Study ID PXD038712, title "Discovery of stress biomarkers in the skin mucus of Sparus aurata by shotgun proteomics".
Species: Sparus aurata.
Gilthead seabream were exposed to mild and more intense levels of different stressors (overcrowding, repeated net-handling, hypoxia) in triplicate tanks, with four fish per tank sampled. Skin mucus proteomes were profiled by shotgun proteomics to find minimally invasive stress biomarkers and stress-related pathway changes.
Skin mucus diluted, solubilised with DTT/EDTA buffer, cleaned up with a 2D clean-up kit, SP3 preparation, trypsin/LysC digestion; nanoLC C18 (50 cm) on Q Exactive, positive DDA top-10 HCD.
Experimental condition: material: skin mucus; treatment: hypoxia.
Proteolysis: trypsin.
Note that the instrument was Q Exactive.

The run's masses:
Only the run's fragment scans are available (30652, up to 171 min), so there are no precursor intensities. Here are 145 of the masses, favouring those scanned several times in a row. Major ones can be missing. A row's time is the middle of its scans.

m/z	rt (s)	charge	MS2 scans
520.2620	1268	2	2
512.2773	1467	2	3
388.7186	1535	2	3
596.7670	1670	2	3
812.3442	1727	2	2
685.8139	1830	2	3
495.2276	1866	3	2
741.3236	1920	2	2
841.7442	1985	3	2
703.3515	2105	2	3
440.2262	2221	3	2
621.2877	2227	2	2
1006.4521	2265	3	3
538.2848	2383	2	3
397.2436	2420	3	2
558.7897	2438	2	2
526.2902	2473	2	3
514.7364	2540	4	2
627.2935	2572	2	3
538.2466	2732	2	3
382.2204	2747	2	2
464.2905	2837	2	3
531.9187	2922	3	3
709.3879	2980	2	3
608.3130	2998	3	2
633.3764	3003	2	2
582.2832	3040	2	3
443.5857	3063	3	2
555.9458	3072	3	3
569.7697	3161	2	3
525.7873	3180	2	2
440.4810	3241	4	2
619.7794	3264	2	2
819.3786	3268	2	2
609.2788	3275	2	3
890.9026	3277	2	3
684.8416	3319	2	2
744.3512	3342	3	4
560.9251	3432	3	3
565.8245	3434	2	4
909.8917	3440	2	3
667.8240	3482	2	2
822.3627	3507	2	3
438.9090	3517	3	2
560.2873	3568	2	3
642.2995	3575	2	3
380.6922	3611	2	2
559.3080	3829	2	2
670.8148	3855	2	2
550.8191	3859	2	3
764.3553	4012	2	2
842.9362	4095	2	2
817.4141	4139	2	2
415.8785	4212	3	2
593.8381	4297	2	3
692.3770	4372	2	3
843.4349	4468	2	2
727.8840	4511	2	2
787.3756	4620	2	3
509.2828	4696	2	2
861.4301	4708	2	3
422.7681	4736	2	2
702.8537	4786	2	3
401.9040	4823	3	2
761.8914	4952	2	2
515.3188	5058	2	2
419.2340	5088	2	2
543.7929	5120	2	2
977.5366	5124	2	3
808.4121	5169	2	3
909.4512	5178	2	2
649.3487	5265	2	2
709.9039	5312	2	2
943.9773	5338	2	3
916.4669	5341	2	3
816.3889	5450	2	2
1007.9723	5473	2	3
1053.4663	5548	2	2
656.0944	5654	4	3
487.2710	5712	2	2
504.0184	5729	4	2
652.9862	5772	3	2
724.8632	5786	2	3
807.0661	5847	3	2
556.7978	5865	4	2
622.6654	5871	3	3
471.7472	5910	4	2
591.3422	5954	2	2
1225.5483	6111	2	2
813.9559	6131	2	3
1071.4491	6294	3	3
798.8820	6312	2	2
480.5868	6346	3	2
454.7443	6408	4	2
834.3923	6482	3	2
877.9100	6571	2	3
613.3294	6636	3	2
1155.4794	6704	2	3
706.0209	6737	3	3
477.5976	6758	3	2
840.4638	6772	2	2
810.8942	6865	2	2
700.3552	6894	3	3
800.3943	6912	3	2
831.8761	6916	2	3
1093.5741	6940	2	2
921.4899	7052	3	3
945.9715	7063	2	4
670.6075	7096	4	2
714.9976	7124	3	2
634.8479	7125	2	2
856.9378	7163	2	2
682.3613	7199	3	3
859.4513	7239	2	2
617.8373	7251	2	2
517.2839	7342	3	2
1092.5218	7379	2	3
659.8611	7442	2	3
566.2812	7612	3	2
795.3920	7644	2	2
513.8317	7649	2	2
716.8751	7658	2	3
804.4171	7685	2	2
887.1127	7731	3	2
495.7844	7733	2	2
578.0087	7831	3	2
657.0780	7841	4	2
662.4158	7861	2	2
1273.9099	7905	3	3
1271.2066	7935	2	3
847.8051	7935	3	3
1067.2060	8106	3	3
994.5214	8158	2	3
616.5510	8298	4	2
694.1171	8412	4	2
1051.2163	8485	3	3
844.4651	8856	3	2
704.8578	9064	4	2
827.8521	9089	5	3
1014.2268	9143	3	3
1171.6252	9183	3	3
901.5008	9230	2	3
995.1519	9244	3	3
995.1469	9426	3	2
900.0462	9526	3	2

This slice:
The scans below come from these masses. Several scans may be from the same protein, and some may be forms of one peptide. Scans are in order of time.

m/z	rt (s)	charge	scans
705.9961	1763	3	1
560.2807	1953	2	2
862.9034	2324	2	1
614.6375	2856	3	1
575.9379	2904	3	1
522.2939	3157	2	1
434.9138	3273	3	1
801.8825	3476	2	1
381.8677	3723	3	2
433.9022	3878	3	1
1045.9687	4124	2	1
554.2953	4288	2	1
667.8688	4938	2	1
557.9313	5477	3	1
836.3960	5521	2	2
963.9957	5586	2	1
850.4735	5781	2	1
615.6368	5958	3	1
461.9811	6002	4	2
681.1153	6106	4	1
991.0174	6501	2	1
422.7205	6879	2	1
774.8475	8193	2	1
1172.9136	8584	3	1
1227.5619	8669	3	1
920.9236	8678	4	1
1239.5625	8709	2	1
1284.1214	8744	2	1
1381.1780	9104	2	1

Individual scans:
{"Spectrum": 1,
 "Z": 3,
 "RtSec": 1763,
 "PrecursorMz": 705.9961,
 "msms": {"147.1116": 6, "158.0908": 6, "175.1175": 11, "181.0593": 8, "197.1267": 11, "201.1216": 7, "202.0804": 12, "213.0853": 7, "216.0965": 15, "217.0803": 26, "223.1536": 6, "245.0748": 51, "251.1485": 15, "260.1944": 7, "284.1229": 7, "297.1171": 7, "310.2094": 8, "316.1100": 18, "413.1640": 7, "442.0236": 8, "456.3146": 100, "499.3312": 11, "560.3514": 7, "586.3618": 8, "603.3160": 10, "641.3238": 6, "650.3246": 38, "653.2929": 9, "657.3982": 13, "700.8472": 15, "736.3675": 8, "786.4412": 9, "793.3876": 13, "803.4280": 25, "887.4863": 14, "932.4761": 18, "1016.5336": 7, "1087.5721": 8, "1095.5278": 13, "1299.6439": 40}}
Annotation: 158.09 = y1-NH3+; 175.12 = y1+; 197.13 = int(PV); 213.09 = int(PD); 216.10 = int(SQ); 217.08 = a2+; 245.07 = b2+; 284.12 = int(PDA); 316.11 = b3+; 413.16 = int(PDAE); 499.33 = y4+; 586.36 = y5+; 641.32 = y12-H2O++; 650.32 = y12++; 657.40 = y6+; 700.85 = y13++; 736.37 = y14++; 786.44 = y7+; 793.39 = y15++; 887.49 = y8+; 1016.53 = y9+; 1087.57 = y10+; 1299.64 = y12+
Interpretation: DEASQNATPDAETEASPVKR
Conf.: firm, 99%

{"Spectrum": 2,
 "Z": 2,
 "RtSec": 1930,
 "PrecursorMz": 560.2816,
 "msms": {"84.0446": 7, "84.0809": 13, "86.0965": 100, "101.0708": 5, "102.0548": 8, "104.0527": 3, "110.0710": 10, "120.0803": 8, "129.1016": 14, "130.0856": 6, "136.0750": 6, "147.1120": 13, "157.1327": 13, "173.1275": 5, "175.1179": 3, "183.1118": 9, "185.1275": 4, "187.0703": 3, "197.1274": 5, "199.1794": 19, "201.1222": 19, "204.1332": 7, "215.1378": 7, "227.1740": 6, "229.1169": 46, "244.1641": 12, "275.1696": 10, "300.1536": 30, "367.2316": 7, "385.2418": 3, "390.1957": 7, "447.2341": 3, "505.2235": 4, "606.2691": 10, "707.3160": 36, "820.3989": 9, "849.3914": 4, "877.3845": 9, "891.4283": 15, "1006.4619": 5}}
Annotation: 84.08 = Imm-K-NH3; 86.10 = Imm-L/I; 129.10 = y1-H2O+; 130.09 = y1-NH3+; 147.11 = y1+; 157.13 = int(AI-CO); 185.13 = int(AI); 187.07 = int(DA); 197.13 = int(IT-H2O); 201.12 = a2+; 204.13 = y2+; 215.14 = int(IT); 229.12 = b2+; 275.17 = y3+; 300.15 = b3+; 390.20 = y4+; 505.22 = y5+; 606.27 = y6+; 707.32 = y7+; 820.40 = y8+; 891.43 = y9+; 1006.46 = y10+
Interpretation: LDAITTDDAGK
Conf.: firm, 99%

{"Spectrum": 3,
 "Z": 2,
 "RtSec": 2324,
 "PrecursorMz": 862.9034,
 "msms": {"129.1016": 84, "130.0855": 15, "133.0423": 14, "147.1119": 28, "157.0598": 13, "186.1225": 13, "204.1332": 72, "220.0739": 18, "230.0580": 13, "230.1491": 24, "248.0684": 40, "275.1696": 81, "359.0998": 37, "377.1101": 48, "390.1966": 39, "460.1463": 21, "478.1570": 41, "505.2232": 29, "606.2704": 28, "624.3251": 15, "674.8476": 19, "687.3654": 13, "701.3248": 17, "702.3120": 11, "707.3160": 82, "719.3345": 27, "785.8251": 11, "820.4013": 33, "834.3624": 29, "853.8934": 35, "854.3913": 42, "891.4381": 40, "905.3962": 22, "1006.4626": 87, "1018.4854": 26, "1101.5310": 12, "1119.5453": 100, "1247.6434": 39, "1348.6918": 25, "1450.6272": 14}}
Compared with scan 2, the neutral mass is about 605.24 Da heavier. Recurring here: scan 2's y3+, y4+, y5+, y6+, y7+, y8+, y9+ and y10+. Moved by the same mass: scan 2's b2+ to 834.36 (b7+ here), b3+ to 905.40 (b8+ here).
Annotation: 129.10 = y1-H2O+; 130.09 = y1-NH3+; 133.04 = a1+; 147.11 = y1+; 186.12 = y2-H2O+; 204.13 = y2+; 220.07 = a2+; 230.06 = b2-H2O+; 230.15 = int(TK); 248.07 = b2+; 275.17 = y3+; 359.10 = b3-H2O+; 377.11 = b3+; 390.20 = y4+; 460.15 = b4-H2O+; 478.16 = b4+; 505.22 = y5+; 606.27 = y6+; 624.33 = y12++; 674.85 = y13++; 701.32 = b6-H2O+; 702.31 = b6-NH3+; 707.32 = y7+; 719.33 = b6+; 820.40 = y8+; 834.36 = b7+; 853.89 = parent-H2O++; 854.39 = parent-NH3++; 891.44 = y9+; 905.40 = b8+; 1006.46 = y10+; 1018.49 = b9+; 1247.64 = y12+; 1348.69 = y13+; 1450.63 = b13+
Interpretation: C(cam)SETKLDAITTDDAGK
Conf.: firm, 99%

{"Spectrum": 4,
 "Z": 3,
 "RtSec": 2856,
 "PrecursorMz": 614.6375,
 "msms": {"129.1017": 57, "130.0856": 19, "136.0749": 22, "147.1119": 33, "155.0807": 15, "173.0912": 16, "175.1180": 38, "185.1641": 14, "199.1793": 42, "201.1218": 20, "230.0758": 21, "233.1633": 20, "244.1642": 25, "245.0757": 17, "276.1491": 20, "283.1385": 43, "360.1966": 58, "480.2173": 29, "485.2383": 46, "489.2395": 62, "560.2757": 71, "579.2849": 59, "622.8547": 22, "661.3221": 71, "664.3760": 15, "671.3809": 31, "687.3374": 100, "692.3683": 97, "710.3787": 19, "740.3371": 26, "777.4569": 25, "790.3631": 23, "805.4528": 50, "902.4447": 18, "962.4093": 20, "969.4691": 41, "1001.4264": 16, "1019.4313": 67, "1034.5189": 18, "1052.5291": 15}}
Annotation: 155.08 = int(TA-H2O); 173.09 = int(TA); 175.12 = y1+; 230.08 = int(GGD); 245.08 = int(DE); 360.20 = y3+; 480.22 = b4-H2O+; 489.24 = y4+; 560.28 = y5+; 579.28 = b5-H2O+; 661.32 = y6+; 692.37 = b6-H2O+; 710.38 = b6+; 790.36 = y7+; 805.45 = b7-H2O+; 962.41 = y9+; 1001.43 = y10-H2O+; 1019.43 = y10+; 1034.52 = b10-H2O+; 1052.53 = b10+
Interpretation: EPDRVLIGGDETAEGQR
Conf.: firm, 99%

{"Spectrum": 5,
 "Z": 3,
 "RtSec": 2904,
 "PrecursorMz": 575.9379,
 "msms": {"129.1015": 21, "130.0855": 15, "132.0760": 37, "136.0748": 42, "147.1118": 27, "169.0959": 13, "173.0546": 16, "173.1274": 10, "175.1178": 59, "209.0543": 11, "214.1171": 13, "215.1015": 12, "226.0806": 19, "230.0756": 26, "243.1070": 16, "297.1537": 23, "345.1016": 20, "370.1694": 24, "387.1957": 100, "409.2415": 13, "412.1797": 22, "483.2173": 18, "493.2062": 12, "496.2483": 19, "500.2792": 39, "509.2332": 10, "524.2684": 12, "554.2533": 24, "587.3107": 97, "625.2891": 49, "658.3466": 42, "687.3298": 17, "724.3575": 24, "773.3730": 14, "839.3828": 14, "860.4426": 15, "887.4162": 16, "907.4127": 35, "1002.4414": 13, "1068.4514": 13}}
Annotation: 169.10 = b2+; 173.05 = int(DG); 175.12 = y1+; 215.10 = int(VD); 230.08 = int(DGG); 297.15 = int(PAQ); 345.10 = int(DGGD); 370.17 = y3-NH3+; 387.20 = y3+; 412.18 = int(PAQD); 483.22 = b5+; 493.21 = y10-NH3++; 500.28 = y4+; 554.25 = b6+; 587.31 = y5+; 625.29 = b7+; 658.35 = y6+; 724.36 = b8+; 773.37 = y7+; 839.38 = b9+; 887.42 = y9+; 1002.44 = y10+; 1068.45 = b12+
Interpretation: APAQDAAVDGGDASLPDR
Conf.: firm, 99%

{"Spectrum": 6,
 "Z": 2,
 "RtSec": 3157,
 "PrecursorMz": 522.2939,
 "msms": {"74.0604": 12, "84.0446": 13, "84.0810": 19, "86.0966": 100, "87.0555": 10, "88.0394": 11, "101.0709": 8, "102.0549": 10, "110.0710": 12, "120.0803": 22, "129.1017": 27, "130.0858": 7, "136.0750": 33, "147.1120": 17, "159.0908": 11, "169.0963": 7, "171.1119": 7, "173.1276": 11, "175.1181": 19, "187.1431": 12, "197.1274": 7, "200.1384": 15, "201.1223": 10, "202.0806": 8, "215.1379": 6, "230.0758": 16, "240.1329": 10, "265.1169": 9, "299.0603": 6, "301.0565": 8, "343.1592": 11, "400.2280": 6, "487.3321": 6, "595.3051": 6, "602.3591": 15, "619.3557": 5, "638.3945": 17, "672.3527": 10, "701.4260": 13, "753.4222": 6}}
Annotation: 84.08 = Imm-K-NH3; 86.10 = Imm-L/I; 87.06 = a1+; 88.04 = Imm-D; 175.12 = y1+; 202.08 = a2+; 230.08 = b2+; 343.16 = b3+; 487.33 = y4+; 602.36 = y5+; 701.43 = y6+
Interpretation: NDLVDALKR
Conf.: firm, 99%

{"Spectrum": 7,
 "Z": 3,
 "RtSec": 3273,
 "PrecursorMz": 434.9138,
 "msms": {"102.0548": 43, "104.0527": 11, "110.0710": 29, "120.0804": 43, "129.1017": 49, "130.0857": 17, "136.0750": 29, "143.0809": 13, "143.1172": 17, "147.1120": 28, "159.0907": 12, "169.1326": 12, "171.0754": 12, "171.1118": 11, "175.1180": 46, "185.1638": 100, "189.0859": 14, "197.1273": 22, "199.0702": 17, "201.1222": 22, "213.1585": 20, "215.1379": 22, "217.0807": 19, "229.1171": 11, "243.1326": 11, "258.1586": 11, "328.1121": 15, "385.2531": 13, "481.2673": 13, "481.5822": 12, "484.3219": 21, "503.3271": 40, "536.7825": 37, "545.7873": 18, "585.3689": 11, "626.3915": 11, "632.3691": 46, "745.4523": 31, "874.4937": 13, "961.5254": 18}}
Annotation: 102.05 = Imm-E; 175.12 = y1+; 185.16 = a2+; 189.09 = int(ES-CO); 199.07 = int(ES-H2O); 201.12 = int(SL); 213.16 = b2+; 215.14 = int(EL-CO); 217.08 = int(ES); 229.12 = int(VE); 243.13 = int(EL); 481.27 = y8++; 503.33 = y4+; 536.78 = y9-H2O++; 545.79 = y9++; 632.37 = y5+; 745.45 = y6+; 874.49 = y7+; 961.53 = y8+
Interpretation: LVESELESLKR
Conf.: firm, 99%

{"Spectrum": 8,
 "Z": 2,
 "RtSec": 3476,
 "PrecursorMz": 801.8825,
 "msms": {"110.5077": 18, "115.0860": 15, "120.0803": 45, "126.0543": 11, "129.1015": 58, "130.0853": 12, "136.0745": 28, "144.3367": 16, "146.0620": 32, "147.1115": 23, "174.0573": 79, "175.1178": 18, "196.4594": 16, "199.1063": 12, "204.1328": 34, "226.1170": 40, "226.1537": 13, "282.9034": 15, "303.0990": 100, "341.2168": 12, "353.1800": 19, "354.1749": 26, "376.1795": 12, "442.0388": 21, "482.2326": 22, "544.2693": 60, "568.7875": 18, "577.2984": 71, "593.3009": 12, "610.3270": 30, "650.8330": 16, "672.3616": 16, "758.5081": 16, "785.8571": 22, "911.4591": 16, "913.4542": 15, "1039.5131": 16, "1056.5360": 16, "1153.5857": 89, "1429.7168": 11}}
Annotation: 120.08 = Imm-F; 129.10 = y1-H2O+; 130.09 = y1-NH3+; 146.06 = a1+; 147.11 = y1+; 174.06 = b1+; 204.13 = y2+; 226.12 = int(PQ); 226.15 = int(KP); 303.10 = b2+; 354.17 = int(PQQ); 376.18 = y4+; 482.23 = int(PQQQ); 544.27 = y6+; 568.79 = y11-NH3++; 577.30 = y11++; 610.33 = int(PQQQK); 650.83 = y12++; 672.36 = y7+; 911.46 = y9-NH3+; 1039.51 = y10-NH3+; 1056.54 = y10+; 1153.59 = y11+
Interpretation: (ac)-MEFPQQQKPAGDGK
Conf.: firm, 99%

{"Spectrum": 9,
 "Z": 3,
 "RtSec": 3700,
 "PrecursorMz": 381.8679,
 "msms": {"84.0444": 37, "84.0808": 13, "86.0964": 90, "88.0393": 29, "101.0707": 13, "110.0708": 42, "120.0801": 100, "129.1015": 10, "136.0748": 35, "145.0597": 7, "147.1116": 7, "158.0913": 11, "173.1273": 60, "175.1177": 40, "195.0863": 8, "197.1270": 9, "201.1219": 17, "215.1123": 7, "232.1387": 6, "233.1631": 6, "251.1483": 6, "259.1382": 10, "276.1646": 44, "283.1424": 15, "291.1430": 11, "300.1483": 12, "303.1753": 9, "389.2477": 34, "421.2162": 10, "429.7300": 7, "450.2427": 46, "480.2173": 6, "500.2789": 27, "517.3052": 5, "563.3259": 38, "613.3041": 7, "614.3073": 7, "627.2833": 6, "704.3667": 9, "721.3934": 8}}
Annotation: 84.04 = Imm-Q-NH3; 86.10 = Imm-L/I; 88.04 = a1+; 101.07 = Imm-Q; 110.07 = Imm-H; 120.08 = Imm-F; 145.06 = a2+; 158.09 = y1-NH3+; 175.12 = y1+; 195.09 = int(HG); 251.15 = int(LH); 259.14 = y2-NH3+; 276.16 = y2+; 389.25 = y3+; 421.22 = y7-NH3++; 429.73 = y7++; 480.22 = b5+; 500.28 = y4-NH3+; 517.31 = y4+; 627.28 = b6+; 704.37 = y6-NH3+; 721.39 = y6+
Interpretation: DGLHGFQITR
Conf.: firm, 99%

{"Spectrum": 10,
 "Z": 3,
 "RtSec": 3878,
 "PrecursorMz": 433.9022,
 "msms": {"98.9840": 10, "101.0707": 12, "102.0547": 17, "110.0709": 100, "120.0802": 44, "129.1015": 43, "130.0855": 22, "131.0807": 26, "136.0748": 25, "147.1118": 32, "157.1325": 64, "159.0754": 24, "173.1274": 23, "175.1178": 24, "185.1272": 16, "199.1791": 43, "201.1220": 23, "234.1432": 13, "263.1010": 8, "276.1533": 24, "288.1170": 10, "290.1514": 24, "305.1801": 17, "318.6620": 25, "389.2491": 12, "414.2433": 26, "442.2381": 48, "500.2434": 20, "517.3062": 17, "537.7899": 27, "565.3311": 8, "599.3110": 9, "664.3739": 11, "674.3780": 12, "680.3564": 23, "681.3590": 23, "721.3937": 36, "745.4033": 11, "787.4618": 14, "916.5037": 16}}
Against scan 9, the neutral mass is about 156.10 Da heavier. Shared peaks include that scan's y1+, y3+, y4+ and y6+.
Annotation: 101.07 = Imm-Q; 110.07 = Imm-H; 120.08 = Imm-F; 175.12 = y1+; 290.15 = b5++; 318.66 = b6++; 389.25 = y3+; 414.24 = a4+; 442.24 = b4+; 517.31 = y4+; 664.37 = y5+; 721.39 = y6+
Interpretation: RDGLHGFQITR
Conf.: firm, 99%

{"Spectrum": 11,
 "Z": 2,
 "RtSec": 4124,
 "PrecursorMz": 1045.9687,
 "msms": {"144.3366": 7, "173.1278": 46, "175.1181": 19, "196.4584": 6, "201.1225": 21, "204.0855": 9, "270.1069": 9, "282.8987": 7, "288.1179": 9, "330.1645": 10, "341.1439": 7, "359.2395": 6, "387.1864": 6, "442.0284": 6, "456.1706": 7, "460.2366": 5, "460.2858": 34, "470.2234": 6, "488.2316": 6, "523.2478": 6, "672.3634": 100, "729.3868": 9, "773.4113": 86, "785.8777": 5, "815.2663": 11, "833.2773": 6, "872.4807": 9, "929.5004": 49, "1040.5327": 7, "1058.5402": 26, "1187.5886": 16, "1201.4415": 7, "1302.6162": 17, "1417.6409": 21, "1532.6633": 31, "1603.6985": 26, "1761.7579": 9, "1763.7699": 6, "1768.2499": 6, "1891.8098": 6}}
Annotation: 173.13 = a2+; 175.12 = y1+; 201.12 = b2+; 270.11 = int(EGT-H2O); 288.12 = int(EGT); 330.16 = b3+; 359.24 = y3+; 387.19 = b4+; 460.24 = a5+; 460.29 = y4+; 470.22 = b5-H2O+; 488.23 = b5+; 672.36 = y6+; 773.41 = y7+; 872.48 = y8+; 929.50 = y9+; 1040.53 = y10-H2O+; 1058.54 = y10+; 1187.59 = y11+; 1201.44 = b12-H2O+; 1302.62 = y12+; 1417.64 = y13+; 1532.66 = y14+; 1603.70 = y15+; 1761.76 = y17+
Interpretation: SIEGTADDDEEGVTPDTAIR
Conf.: firm, 99%

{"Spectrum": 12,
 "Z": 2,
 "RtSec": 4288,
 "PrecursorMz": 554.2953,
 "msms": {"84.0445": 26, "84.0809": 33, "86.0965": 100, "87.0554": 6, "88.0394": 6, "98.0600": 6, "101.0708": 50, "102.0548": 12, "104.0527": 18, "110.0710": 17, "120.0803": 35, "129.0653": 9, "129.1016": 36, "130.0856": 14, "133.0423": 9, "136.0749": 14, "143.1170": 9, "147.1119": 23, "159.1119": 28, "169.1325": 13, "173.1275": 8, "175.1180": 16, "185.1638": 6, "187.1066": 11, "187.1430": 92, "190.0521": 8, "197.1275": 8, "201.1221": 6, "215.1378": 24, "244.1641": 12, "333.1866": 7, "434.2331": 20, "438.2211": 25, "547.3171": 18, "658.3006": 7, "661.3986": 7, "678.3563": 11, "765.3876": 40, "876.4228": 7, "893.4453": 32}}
Annotation: 84.04 = Imm-Q-NH3; 86.10 = Imm-L/I; 101.07 = Imm-Q; 104.05 = Imm-M; 175.12 = y1+; 187.14 = a2+; 197.13 = b2-H2O+; 215.14 = b2+; 333.19 = y3+; 434.23 = y4+; 438.22 = y8-H2O++; 547.32 = y5+; 678.36 = y6+; 765.39 = y7+; 876.42 = y8-NH3+; 893.45 = y8+
Interpretation: TLQSMLTSAR
Conf.: firm, 99%

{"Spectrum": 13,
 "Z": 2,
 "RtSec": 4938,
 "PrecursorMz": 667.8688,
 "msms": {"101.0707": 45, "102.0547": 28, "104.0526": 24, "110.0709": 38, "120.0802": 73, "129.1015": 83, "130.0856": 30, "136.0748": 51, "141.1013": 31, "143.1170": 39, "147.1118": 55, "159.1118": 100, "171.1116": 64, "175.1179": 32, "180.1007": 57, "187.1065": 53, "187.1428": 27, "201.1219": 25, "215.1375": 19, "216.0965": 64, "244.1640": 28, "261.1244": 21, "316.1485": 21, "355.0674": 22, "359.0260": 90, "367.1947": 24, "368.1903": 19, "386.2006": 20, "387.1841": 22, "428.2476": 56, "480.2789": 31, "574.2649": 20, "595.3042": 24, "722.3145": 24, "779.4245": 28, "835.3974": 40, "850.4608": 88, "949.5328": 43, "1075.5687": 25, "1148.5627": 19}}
Annotation: 101.07 = Imm-Q; 129.10 = y1-H2O+; 130.09 = y1-NH3+; 136.07 = Imm-Y; 143.12 = a2+; 147.11 = y1+; 171.11 = b2+; 367.19 = y3+; 368.19 = b4-H2O+; 386.20 = b4+; 480.28 = y4+; 595.30 = y5+; 779.42 = y7+; 850.46 = y8+; 949.53 = y9+
Interpretation: VASQVAALDLGYK
Conf.: firm, 99%
Another precursor seems to contribute: SVEAILEESTEK/2 at m/z 667.84, with 187.11 = b2+; 316.15 = b3+; 387.18 = b4+; 722.31 = y6+; 835.40 = y7+; 1148.56 = y10+

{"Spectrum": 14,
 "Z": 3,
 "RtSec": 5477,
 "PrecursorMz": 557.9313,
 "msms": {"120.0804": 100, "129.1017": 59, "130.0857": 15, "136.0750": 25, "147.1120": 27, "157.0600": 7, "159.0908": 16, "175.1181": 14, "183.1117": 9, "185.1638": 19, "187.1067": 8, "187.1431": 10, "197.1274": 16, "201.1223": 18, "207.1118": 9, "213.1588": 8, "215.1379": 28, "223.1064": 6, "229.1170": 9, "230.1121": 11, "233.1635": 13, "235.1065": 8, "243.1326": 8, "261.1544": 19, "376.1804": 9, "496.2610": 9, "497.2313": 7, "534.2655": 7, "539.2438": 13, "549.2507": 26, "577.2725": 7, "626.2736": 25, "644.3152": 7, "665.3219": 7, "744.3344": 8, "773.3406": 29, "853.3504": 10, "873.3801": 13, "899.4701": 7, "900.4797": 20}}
Annotation: 120.08 = Imm-F; 129.10 = y1-H2O+; 130.09 = y1-NH3+; 136.08 = Imm-Y; 147.11 = y1+; 201.12 = a2+; 207.11 = int(FS-CO); 229.12 = b2+; 230.11 = int(TQ); 235.11 = int(FS); 261.15 = y2+; 376.18 = y3+; 497.23 = b5-H2O+; 539.24 = y4+; 626.27 = y5+; 773.34 = y6+
Interpretation: EVTQGVDAVFSYDNK
Conf.: firm, 99%

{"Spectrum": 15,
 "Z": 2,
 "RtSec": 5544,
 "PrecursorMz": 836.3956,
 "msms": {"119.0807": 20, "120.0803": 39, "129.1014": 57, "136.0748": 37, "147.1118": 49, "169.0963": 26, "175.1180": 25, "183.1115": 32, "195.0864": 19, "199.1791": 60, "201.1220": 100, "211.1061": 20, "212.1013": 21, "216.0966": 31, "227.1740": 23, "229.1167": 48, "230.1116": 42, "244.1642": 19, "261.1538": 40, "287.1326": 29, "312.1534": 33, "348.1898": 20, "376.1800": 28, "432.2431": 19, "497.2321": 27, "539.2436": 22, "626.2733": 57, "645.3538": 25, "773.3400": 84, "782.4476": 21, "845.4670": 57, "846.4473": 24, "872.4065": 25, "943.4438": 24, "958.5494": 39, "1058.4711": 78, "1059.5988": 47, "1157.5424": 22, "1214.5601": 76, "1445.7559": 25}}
Same neutral mass as scan 14, in a different charge state. Shared peaks include scan 14's b2+, y1+, y2+, y3+, y4+, y5+ and y6+.
Annotation: 120.08 = Imm-F; 129.10 = y1-H2O+; 136.07 = Imm-Y; 147.11 = y1+; 201.12 = a2+; 211.11 = b2-H2O+; 212.10 = int(TQ-H2O); 229.12 = b2+; 230.11 = int(TQ); 261.15 = y2+; 287.13 = int(TQG); 312.15 = b3-H2O+; 376.18 = y3+; 497.23 = b5-H2O+; 539.24 = y4+; 626.27 = y5+; 773.34 = y6+; 872.41 = y7+; 943.44 = y8+; 1058.47 = y9+; 1157.54 = y10+; 1214.56 = y11+
Interpretation: EVTQGVDAVFSYDNK
Conf.: firm, 99%

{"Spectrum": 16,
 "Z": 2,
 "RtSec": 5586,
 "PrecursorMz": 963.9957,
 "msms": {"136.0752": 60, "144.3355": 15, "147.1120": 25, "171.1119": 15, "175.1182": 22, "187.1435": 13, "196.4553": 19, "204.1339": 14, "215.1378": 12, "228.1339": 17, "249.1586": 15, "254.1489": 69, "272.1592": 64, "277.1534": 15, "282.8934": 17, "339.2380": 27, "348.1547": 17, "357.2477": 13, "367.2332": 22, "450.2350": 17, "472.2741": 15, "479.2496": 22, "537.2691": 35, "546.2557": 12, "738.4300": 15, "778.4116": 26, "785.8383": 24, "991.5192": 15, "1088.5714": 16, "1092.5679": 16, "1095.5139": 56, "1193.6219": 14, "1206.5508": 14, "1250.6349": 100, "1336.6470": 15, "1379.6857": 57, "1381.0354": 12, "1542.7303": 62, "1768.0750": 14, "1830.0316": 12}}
Annotation: 136.08 = Imm-Y; 147.11 = y1+; 171.11 = b2+; 187.14 = int(TI-CO); 215.14 = int(TI); 228.13 = int(VQ); 249.16 = int(IY-CO); 254.15 = b3-H2O+; 272.16 = b3+; 277.15 = int(IY); 367.23 = b4-H2O+; 450.24 = y4+; 537.27 = y5+; 778.41 = y7+; 991.52 = y9+; 1092.57 = y10+; 1193.62 = y11+; 1250.63 = y12+; 1379.69 = y13+; 1542.73 = y14+
Interpretation: IGTIYEGTTNVQLSTMAK
Conf.: firm, 99%

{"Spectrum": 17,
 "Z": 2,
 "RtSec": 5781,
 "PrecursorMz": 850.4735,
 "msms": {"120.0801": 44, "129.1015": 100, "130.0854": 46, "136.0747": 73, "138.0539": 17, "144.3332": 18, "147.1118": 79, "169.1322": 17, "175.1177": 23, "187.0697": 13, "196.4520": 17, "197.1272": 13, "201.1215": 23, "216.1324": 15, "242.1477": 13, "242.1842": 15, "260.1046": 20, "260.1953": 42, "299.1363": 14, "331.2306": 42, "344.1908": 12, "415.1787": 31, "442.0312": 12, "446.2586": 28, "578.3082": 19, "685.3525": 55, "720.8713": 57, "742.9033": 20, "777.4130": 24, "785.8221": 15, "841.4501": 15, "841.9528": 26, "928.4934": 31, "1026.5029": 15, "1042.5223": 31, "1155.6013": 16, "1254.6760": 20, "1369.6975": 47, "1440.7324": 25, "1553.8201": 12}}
Annotation: 129.10 = y1-H2O+; 130.09 = y1-NH3+; 147.11 = y1+; 187.07 = int(DA); 216.13 = b2+; 242.18 = y2-H2O+; 260.20 = y2+; 331.23 = y3+; 344.19 = b3+; 446.26 = y4+; 578.31 = b10++; 685.35 = b12++; 720.87 = b13++; 742.90 = y13++; 777.41 = b14++; 841.95 = parent-NH3++; 1042.52 = b9+; 1155.60 = b10+; 1254.68 = b11+; 1369.70 = b12+; 1440.73 = b13+; 1553.82 = b14+
Interpretation: SKQEALRNDLVDALK
Conf.: firm, 99%

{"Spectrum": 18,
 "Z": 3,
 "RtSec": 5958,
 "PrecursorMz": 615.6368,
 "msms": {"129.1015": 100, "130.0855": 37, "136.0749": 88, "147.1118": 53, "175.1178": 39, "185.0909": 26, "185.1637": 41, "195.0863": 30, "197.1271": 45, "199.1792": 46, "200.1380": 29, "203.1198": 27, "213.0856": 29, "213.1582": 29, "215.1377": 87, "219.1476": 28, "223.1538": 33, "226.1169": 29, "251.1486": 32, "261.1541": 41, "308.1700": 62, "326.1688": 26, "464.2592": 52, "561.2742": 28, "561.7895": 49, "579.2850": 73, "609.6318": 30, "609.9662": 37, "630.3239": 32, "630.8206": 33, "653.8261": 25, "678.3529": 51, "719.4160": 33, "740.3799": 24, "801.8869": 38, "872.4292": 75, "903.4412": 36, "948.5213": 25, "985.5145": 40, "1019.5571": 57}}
Annotation: 175.12 = y1+; 215.14 = a2+; 308.17 = int(HIG); 464.26 = y4+; 561.27 = y5-H2O+; 561.79 = y10++; 579.29 = y5+; 609.63 = parent-H2O+++; 609.97 = parent-NH3+++; 630.32 = y11++; 630.82 = y11++ M+1; 678.35 = y6+; 801.89 = y14++; 872.43 = y8+; 985.51 = y9+
Interpretation: ELDDIHHIGHVDAAFR
Conf.: firm, 99%

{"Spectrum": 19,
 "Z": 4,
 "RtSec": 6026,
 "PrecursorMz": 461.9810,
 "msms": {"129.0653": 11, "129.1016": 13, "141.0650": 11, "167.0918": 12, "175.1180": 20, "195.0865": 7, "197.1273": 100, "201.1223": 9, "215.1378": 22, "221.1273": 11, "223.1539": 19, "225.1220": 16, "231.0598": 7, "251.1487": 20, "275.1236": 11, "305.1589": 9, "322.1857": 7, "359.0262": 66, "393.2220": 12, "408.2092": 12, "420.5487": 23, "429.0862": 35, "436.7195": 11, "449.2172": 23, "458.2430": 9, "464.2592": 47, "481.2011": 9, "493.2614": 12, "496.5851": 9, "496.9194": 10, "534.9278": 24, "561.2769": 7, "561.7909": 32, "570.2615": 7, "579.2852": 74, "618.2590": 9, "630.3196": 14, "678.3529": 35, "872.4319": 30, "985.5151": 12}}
Same neutral mass as scan 18, in a different charge state. The peaks in common include that scan's y1+, y4+, y5+, y6+, y8+, y9+, y10++ and y11++.
Annotation: 167.09 = int(GH-CO); 175.12 = y1+; 195.09 = int(GH); 215.14 = a2+; 223.15 = int(IH-CO); 225.12 = b2-H2O+; 231.06 = int(DD); 251.15 = int(IH); 275.12 = int(HH); 305.16 = y2-NH3+; 322.19 = y2+; 393.22 = y3+; 408.21 = y7++; 420.55 = y11+++; 436.72 = y8++; 458.24 = y12+++; 464.26 = y4+; 481.20 = int(DDIH); 493.26 = y9++; 496.59 = y13+++; 496.92 = y13+++ M+1; 534.93 = y14+++; 561.28 = y5-H2O+; 561.79 = y10++; 579.29 = y5+; 630.32 = y11++; 678.35 = y6+; 872.43 = y8+; 985.52 = y9+
Interpretation: ELDDIHHIGHVDAAFR
Conf.: firm, 99%

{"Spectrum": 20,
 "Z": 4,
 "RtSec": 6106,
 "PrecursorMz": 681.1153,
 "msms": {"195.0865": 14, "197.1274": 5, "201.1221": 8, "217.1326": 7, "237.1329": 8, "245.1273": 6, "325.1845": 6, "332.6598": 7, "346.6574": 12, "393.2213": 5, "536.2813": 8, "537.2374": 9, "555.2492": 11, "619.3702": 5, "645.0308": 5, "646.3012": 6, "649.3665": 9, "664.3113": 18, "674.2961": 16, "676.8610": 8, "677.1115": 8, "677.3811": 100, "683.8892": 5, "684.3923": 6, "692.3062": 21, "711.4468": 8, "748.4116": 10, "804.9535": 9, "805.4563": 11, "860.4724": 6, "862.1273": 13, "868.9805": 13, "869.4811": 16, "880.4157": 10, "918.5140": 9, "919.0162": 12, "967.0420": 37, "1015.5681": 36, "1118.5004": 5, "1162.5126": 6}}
Annotation: 195.09 = b2+; 197.13 = int(PV); 325.18 = int(PVQ); 346.66 = b7++; 537.24 = b6-H2O+; 555.25 = b6+; 619.37 = y11++; 645.03 = y17+++; 664.31 = a7+; 674.30 = b7-H2O+; 676.86 = parent-NH3++++; 677.11 = parent-NH3++++ M+1; 677.38 = y18+++; 683.89 = y12++; 684.39 = y12++ M+1; 692.31 = b7+; 711.45 = y7+; 748.41 = y13++; 804.95 = y14++; 805.46 = y14++ M+1; 860.47 = y15-NH3++; 862.13 = y24+++; 868.98 = y15++; 869.48 = y15++ M+1; 918.51 = y16++; 919.02 = y16++ M+1; 967.04 = y17++; 1015.57 = y18++
Interpretation: HGSVSSHPPVQIEELQERPGGILVR
Conf.: firm, 99%

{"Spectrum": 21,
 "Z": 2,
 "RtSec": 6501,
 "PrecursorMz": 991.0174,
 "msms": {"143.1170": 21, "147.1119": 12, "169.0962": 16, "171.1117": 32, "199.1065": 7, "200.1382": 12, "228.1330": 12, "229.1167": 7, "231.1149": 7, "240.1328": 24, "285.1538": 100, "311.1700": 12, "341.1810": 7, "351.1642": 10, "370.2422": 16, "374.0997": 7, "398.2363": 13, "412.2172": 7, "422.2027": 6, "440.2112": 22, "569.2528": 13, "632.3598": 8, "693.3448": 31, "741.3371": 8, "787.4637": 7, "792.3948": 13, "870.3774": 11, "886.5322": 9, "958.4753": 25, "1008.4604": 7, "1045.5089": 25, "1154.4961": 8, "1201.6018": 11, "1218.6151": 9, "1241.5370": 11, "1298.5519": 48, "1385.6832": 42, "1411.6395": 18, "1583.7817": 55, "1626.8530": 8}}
Annotation: 143.12 = a2+; 147.11 = y1+; 171.11 = b2+; 199.11 = int(PT); 200.14 = int(IN-CO); 228.13 = int(IN); 229.12 = int(DL); 285.15 = b3+; 341.18 = int(PSGV); 370.24 = a4+; 398.24 = b4+; 440.21 = int(PNDL); 632.36 = y6+; 693.34 = y14++; 792.39 = y16++; 958.48 = y9+; 1045.51 = y10+; 1201.60 = y12+; 1385.68 = y14+; 1583.78 = y16+
Interpretation: GINLPTPSGVSPNDLDASVK
Conf.: good, 90%
Another precursor seems to contribute: VMVELLGSYTEDNASQAR/2 at m/z 991.98, with 231.11 = b2+; 1154.50 = y10+; 1241.54 = y11+; 1298.55 = y12+; 1411.64 = y13+

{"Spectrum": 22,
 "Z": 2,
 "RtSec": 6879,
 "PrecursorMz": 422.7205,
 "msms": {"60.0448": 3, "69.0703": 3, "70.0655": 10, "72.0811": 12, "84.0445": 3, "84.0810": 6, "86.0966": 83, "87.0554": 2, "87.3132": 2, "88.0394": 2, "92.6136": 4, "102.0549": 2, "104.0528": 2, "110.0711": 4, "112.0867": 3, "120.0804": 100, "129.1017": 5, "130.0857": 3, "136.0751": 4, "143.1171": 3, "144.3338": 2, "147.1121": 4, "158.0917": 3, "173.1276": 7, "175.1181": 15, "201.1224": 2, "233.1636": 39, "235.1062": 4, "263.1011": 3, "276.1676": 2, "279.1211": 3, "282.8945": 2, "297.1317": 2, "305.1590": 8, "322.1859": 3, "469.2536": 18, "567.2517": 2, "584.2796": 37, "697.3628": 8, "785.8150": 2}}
Annotation: nothing assigned
Interpretation: none found

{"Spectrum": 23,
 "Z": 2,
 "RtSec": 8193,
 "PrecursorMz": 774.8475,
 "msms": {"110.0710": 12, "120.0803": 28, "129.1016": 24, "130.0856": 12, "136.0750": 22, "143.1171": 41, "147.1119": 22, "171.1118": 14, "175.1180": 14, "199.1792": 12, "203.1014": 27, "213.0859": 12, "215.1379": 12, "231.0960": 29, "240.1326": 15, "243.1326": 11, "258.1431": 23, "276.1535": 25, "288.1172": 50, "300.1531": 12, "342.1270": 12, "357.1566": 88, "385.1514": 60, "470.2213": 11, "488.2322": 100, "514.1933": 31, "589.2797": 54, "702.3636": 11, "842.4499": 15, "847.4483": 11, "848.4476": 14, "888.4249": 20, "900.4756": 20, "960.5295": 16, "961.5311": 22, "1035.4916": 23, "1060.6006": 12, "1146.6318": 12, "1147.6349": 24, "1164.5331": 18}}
Annotation: 120.08 = Imm-F; 129.10 = y1-H2O+; 130.09 = y1-NH3+; 143.12 = int(GI-CO); 147.11 = y1+; 171.11 = int(GI); 213.09 = int(PD); 215.14 = int(IT); 243.13 = int(IE); 258.14 = y2-H2O+; 276.15 = y2+; 300.15 = int(GIE); 342.13 = int(PDE); 357.16 = a4+; 385.15 = b4+; 470.22 = y4-H2O+; 488.23 = y4+; 514.19 = b5+; 589.28 = y5+; 702.36 = y6+; 888.42 = y8+; 1035.49 = y9+; 1164.53 = y10+
Interpretation: C(pyrocam)AGIEFDAITPDEK
Conf.: fair, 70%
Lower-ranked matches: something unlisted - speculative, 30%

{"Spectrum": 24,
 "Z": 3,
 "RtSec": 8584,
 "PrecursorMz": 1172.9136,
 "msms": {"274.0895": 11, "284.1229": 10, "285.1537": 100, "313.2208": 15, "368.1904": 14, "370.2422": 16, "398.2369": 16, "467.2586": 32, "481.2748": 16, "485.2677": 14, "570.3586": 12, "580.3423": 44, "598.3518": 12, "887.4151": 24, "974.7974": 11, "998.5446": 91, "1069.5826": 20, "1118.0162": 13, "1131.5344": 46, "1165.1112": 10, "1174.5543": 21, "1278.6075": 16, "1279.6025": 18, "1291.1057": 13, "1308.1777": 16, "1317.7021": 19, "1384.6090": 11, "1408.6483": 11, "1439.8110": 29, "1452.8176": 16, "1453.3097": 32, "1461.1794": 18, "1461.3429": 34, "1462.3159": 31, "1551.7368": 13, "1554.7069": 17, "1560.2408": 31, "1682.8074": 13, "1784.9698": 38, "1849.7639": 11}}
Relative to scan 21, the neutral mass is about 1535.70 Da heavier. The peaks in common include that scan's b3+ and b4+. Shifted by that mass, divided by the ion's charge: that scan's y1+ to 1682.81 (y14+ here), y14++ to 1461.18 (y27++ here), y16++ to 1560.24 (y29++ here).
Annotation: 285.15 = b3+; 370.24 = a4+; 398.24 = b4+; 887.42 = y8+; 1131.53 = y10+; 1278.61 = y11+; 1279.60 = y11+ M+1; 1291.11 = y23++; 1461.18 = y27++; 1551.74 = y29-NH3++; 1554.71 = y13+; 1560.24 = y29++; 1682.81 = y14+
Interpretation: GINLPTPSGVSPNDLDASVKFEFPFPSAEEAQR
Conf.: good, 90%

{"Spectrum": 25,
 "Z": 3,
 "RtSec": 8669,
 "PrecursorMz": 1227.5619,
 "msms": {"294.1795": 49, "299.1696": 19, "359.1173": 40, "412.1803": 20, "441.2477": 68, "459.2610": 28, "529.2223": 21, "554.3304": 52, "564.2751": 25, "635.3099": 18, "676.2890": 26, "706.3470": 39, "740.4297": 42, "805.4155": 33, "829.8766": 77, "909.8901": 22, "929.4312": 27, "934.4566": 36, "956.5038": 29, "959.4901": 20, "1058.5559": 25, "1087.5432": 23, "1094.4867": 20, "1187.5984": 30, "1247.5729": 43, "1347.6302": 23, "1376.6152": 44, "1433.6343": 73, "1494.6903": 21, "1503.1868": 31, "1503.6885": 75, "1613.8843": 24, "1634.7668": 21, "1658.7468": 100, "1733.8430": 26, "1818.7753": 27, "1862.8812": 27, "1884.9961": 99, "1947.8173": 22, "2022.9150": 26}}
Annotation: 294.18 = y2+; 299.17 = b3+; 359.12 = int(QDD); 412.18 = int(PQGE); 441.25 = y3+; 529.22 = b5+; 554.33 = y4+; 564.28 = int(PTHLD); 635.31 = int(PTHLDA); 676.29 = b6+; 740.43 = y6+; 829.88 = y14++; 909.89 = y15++; 929.43 = b9+; 956.50 = y8+; 1087.54 = y9+; 1247.57 = y10+; 1376.62 = y11+; 1433.63 = y12+; 1503.19 = y27++; 1503.69 = y27++ M+1; 1634.77 = b16+; 1658.75 = y14+; 1733.84 = b17+; 1818.78 = y15+; 1862.88 = b18+; 1947.82 = y16+; 2022.92 = b19+
Interpretation: GIQDDFPGVPTHLDAAVEC(cam)PQGEC(cam)MTDSVLFFK
Conf.: firm, 99%

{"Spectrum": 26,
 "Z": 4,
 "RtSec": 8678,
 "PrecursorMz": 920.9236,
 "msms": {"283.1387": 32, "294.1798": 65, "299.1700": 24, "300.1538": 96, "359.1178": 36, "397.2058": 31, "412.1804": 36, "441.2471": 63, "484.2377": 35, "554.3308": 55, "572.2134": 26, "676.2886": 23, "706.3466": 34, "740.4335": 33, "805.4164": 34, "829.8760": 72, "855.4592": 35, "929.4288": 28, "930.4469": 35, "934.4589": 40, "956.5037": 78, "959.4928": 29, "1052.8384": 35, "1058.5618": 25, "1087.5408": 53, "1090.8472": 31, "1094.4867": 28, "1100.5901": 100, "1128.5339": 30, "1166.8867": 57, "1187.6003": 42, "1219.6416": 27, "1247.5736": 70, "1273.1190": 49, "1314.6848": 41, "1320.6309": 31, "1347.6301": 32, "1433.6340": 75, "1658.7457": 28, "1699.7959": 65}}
Same neutral mass as scan 25, in a different charge state and at about the same time. Recurring here: that scan's y4+, y6+, y8+, y9+, y10+, y12+, y14+ and y14++.
Annotation: 283.14 = int(PQG); 294.18 = y2+; 299.17 = b3+; 300.15 = int(LDA); 359.12 = int(QDD); 412.18 = int(PQGE); 441.25 = y3+; 554.33 = y4+; 572.21 = int(PQGEC(cam)); 676.29 = b6+; 740.43 = y6+; 829.88 = y14++; 855.46 = y7+; 929.43 = b9+; 956.50 = y8+; 1087.54 = y9+; 1247.57 = y10+; 1433.63 = y12+; 1658.75 = y14+
Interpretation: GIQDDFPGVPTHLDAAVEC(cam)PQGEC(cam)MTDSVLFFK
Conf.: good, 90%

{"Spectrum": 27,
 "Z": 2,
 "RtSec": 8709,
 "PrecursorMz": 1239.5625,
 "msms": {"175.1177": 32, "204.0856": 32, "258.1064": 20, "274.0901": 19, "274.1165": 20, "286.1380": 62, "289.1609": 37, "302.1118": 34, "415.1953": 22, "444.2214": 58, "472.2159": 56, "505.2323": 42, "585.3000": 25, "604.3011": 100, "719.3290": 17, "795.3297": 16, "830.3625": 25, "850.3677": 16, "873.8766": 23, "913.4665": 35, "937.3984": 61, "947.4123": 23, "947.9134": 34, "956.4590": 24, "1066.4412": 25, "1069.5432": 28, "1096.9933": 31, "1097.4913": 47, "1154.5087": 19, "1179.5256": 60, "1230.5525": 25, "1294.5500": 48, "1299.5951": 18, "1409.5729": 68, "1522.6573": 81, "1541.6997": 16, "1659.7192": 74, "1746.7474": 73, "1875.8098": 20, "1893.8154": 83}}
Annotation: 175.12 = y1+; 274.12 = int(DW-CO); 286.14 = b3+; 289.16 = y3+; 302.11 = int(DW); 415.20 = int(DWI); 444.22 = a4+; 472.22 = b4+; 505.23 = y5+; 585.30 = b5+; 604.30 = y6+; 719.33 = y7+; 830.36 = y15++; 850.37 = y8+; 873.88 = y16++; 937.40 = y9+; 947.41 = y17++; 947.91 = y17++ M+1; 956.46 = b8+; 1066.44 = y10+; 1069.54 = b9+; 1096.99 = y19++; 1097.49 = y19++ M+1; 1154.51 = y20++; 1179.53 = y11+; 1230.55 = parent-H2O++; 1294.55 = y12+; 1299.60 = b11+; 1409.57 = y13+; 1522.66 = y14+; 1659.72 = y15+; 1746.75 = y16+; 1875.81 = y17-H2O+; 1893.82 = y17+
Interpretation: AVDWIFSHLDDLESMDVSEGGR
Conf.: firm, 99%

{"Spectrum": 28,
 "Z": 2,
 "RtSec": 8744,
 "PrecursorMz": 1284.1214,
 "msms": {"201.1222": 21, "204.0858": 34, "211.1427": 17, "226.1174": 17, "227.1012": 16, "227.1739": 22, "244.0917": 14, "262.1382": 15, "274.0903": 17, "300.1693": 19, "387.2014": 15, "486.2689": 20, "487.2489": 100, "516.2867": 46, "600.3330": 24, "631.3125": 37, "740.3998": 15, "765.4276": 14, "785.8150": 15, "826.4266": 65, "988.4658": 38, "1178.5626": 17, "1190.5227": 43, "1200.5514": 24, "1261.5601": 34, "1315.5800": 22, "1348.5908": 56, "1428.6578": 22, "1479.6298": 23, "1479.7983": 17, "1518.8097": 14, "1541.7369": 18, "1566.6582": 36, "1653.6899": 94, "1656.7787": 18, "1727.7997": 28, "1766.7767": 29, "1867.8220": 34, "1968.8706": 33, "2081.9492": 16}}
Annotation: 201.12 = int(SL); 300.17 = int(LW); 387.20 = int(SLW); 486.27 = b4+; 516.29 = y4+; 631.31 = y5+; 988.47 = y8+; 1190.52 = y10+; 1261.56 = y11+; 1348.59 = y12+; 1479.63 = y13+; 1566.66 = y14+; 1653.69 = y15+; 1766.78 = y16+; 1867.82 = y17+; 1968.87 = y18+; 2081.95 = y19+
Interpretation: VSLWLTTLSSMSASDELDDNQVR
Conf.: firm, 99%

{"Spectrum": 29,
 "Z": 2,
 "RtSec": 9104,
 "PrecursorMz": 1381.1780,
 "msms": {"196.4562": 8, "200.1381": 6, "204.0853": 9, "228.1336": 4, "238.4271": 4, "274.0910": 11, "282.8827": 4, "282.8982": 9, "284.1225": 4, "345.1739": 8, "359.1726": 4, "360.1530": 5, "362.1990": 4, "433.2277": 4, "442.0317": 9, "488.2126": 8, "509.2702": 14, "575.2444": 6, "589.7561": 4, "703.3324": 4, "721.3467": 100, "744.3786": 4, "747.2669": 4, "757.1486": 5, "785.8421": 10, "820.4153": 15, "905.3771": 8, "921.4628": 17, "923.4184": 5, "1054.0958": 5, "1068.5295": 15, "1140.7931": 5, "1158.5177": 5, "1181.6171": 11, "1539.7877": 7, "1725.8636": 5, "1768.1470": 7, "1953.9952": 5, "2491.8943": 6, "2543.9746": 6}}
Annotation: 200.14 = a2+; 228.13 = b2+; 345.17 = y3-NH3+; 359.17 = int(VMQ); 360.15 = int(PDF); 362.20 = y3+; 488.21 = int(PDFQ); 509.27 = y4+; 575.24 = int(PDFQS); 703.33 = y6-H2O+; 721.35 = y6+; 820.42 = y7+; 905.38 = b8-NH3+; 921.46 = y8+; 1068.53 = y9+; 1181.62 = y10+; 1539.79 = y13+; 1725.86 = y15+
Interpretation: NLGNSC(cam)YLNSVMQVLFTVPDFQSK
Conf.: good, 90%

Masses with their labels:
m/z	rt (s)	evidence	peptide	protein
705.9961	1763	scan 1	DEASQNATPDAETEASPVKR	PDS5A
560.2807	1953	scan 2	LDAITTDDAGK	hpxb
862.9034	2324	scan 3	C(cam)SETKLDAITTDDAGK	hpxb
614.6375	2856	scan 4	EPDRVLIGGDETAEGQR	UGDH
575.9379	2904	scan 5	APAQDAAVDGGDASLPDR	hpxb
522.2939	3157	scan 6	NDLVDALKR	CAPZB
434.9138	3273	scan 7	LVESELESLKR	CC2D1A
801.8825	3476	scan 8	(ac)-MEFPQQQKPAGDGK	PDS5A
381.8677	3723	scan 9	DGLHGFQITR	hpxb
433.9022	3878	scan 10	RDGLHGFQITR	hpxb
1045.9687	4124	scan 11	SIEGTADDDEEGVTPDTAIR	PDS5A
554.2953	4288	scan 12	TLQSMLTSAR	CC2D1A
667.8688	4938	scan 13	VASQVAALDLGYK	NDUFS1
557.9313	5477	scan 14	EVTQGVDAVFSYDNK	hpxb
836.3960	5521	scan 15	EVTQGVDAVFSYDNK	hpxb
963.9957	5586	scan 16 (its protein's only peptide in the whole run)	IGTIYEGTTNVQLSTMAK	ACADSB (rests on one peptide)
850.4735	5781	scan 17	SKQEALRNDLVDALK	CAPZB
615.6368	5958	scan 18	ELDDIHHIGHVDAAFR	hpxb
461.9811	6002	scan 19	ELDDIHHIGHVDAAFR	hpxb
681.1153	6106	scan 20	HGSVSSHPPVQIEELQERPGGILVR	Cytokine receptor-like factor 3 (A0A671X5X8)
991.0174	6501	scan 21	GINLPTPSGVSPNDLDASVK	CC2D1A
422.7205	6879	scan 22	not assigned	-
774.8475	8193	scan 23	C(pyrocam)AGIEFDAITPDEK (uncertain)	hpxb, if the peptide is right
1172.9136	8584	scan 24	GINLPTPSGVSPNDLDASVKFEFPFPSAEEAQR	CC2D1A
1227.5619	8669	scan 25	GIQDDFPGVPTHLDAAVEC(cam)PQGEC(cam)MTDSVLFFK	hpxb
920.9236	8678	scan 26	GIQDDFPGVPTHLDAAVEC(cam)PQGEC(cam)MTDSVLFFK	hpxb
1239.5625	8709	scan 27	AVDWIFSHLDDLESMDVSEGGR	USP5
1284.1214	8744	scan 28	VSLWLTTLSSMSASDELDDNQVR	VPS28
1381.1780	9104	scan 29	NLGNSC(cam)YLNSVMQVLFTVPDFQSK	USP5

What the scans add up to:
- Scans 1, 8 and 11: 3 peptides of PDS5 cohesin associated factor A (PDS5A, A0A671TFZ7). These scans cover residues 1-14, 630-649 and 1207-1226 of its 1367 residues.
- Scans 2, 3, 5, 9, 10, 14, 15, 18, 19, 25 and 26: 8 peptides of Hemopexin (hpxb, A0A671UBA2). These scans cover residues 22-39, 81-96, 132-164, 246-261, 277-287 and 291-305 of its 435 residues. Scan 23 may belong here too.
- Scans 6 and 17: 2 peptides of F-actin-capping protein subunit beta (CAPZB, A0A671TJJ0). These scans cover residues 261-276 of its 280 residues.
- Scans 7, 12, 21 and 24: 4 peptides of Coiled-coil and C2 domain-containing protein 1B (CC2D1A, A0A671TIV2). These scans cover residues 183-192, 697-729 and 981-991 of its 995 residues.
- Scans 27 and 29: 2 peptides of Ubiquitin carboxyl-terminal hydrolase (USP5, A0A671YFJ7). These scans cover residues 327-350 and 745-766 of its 847 residues.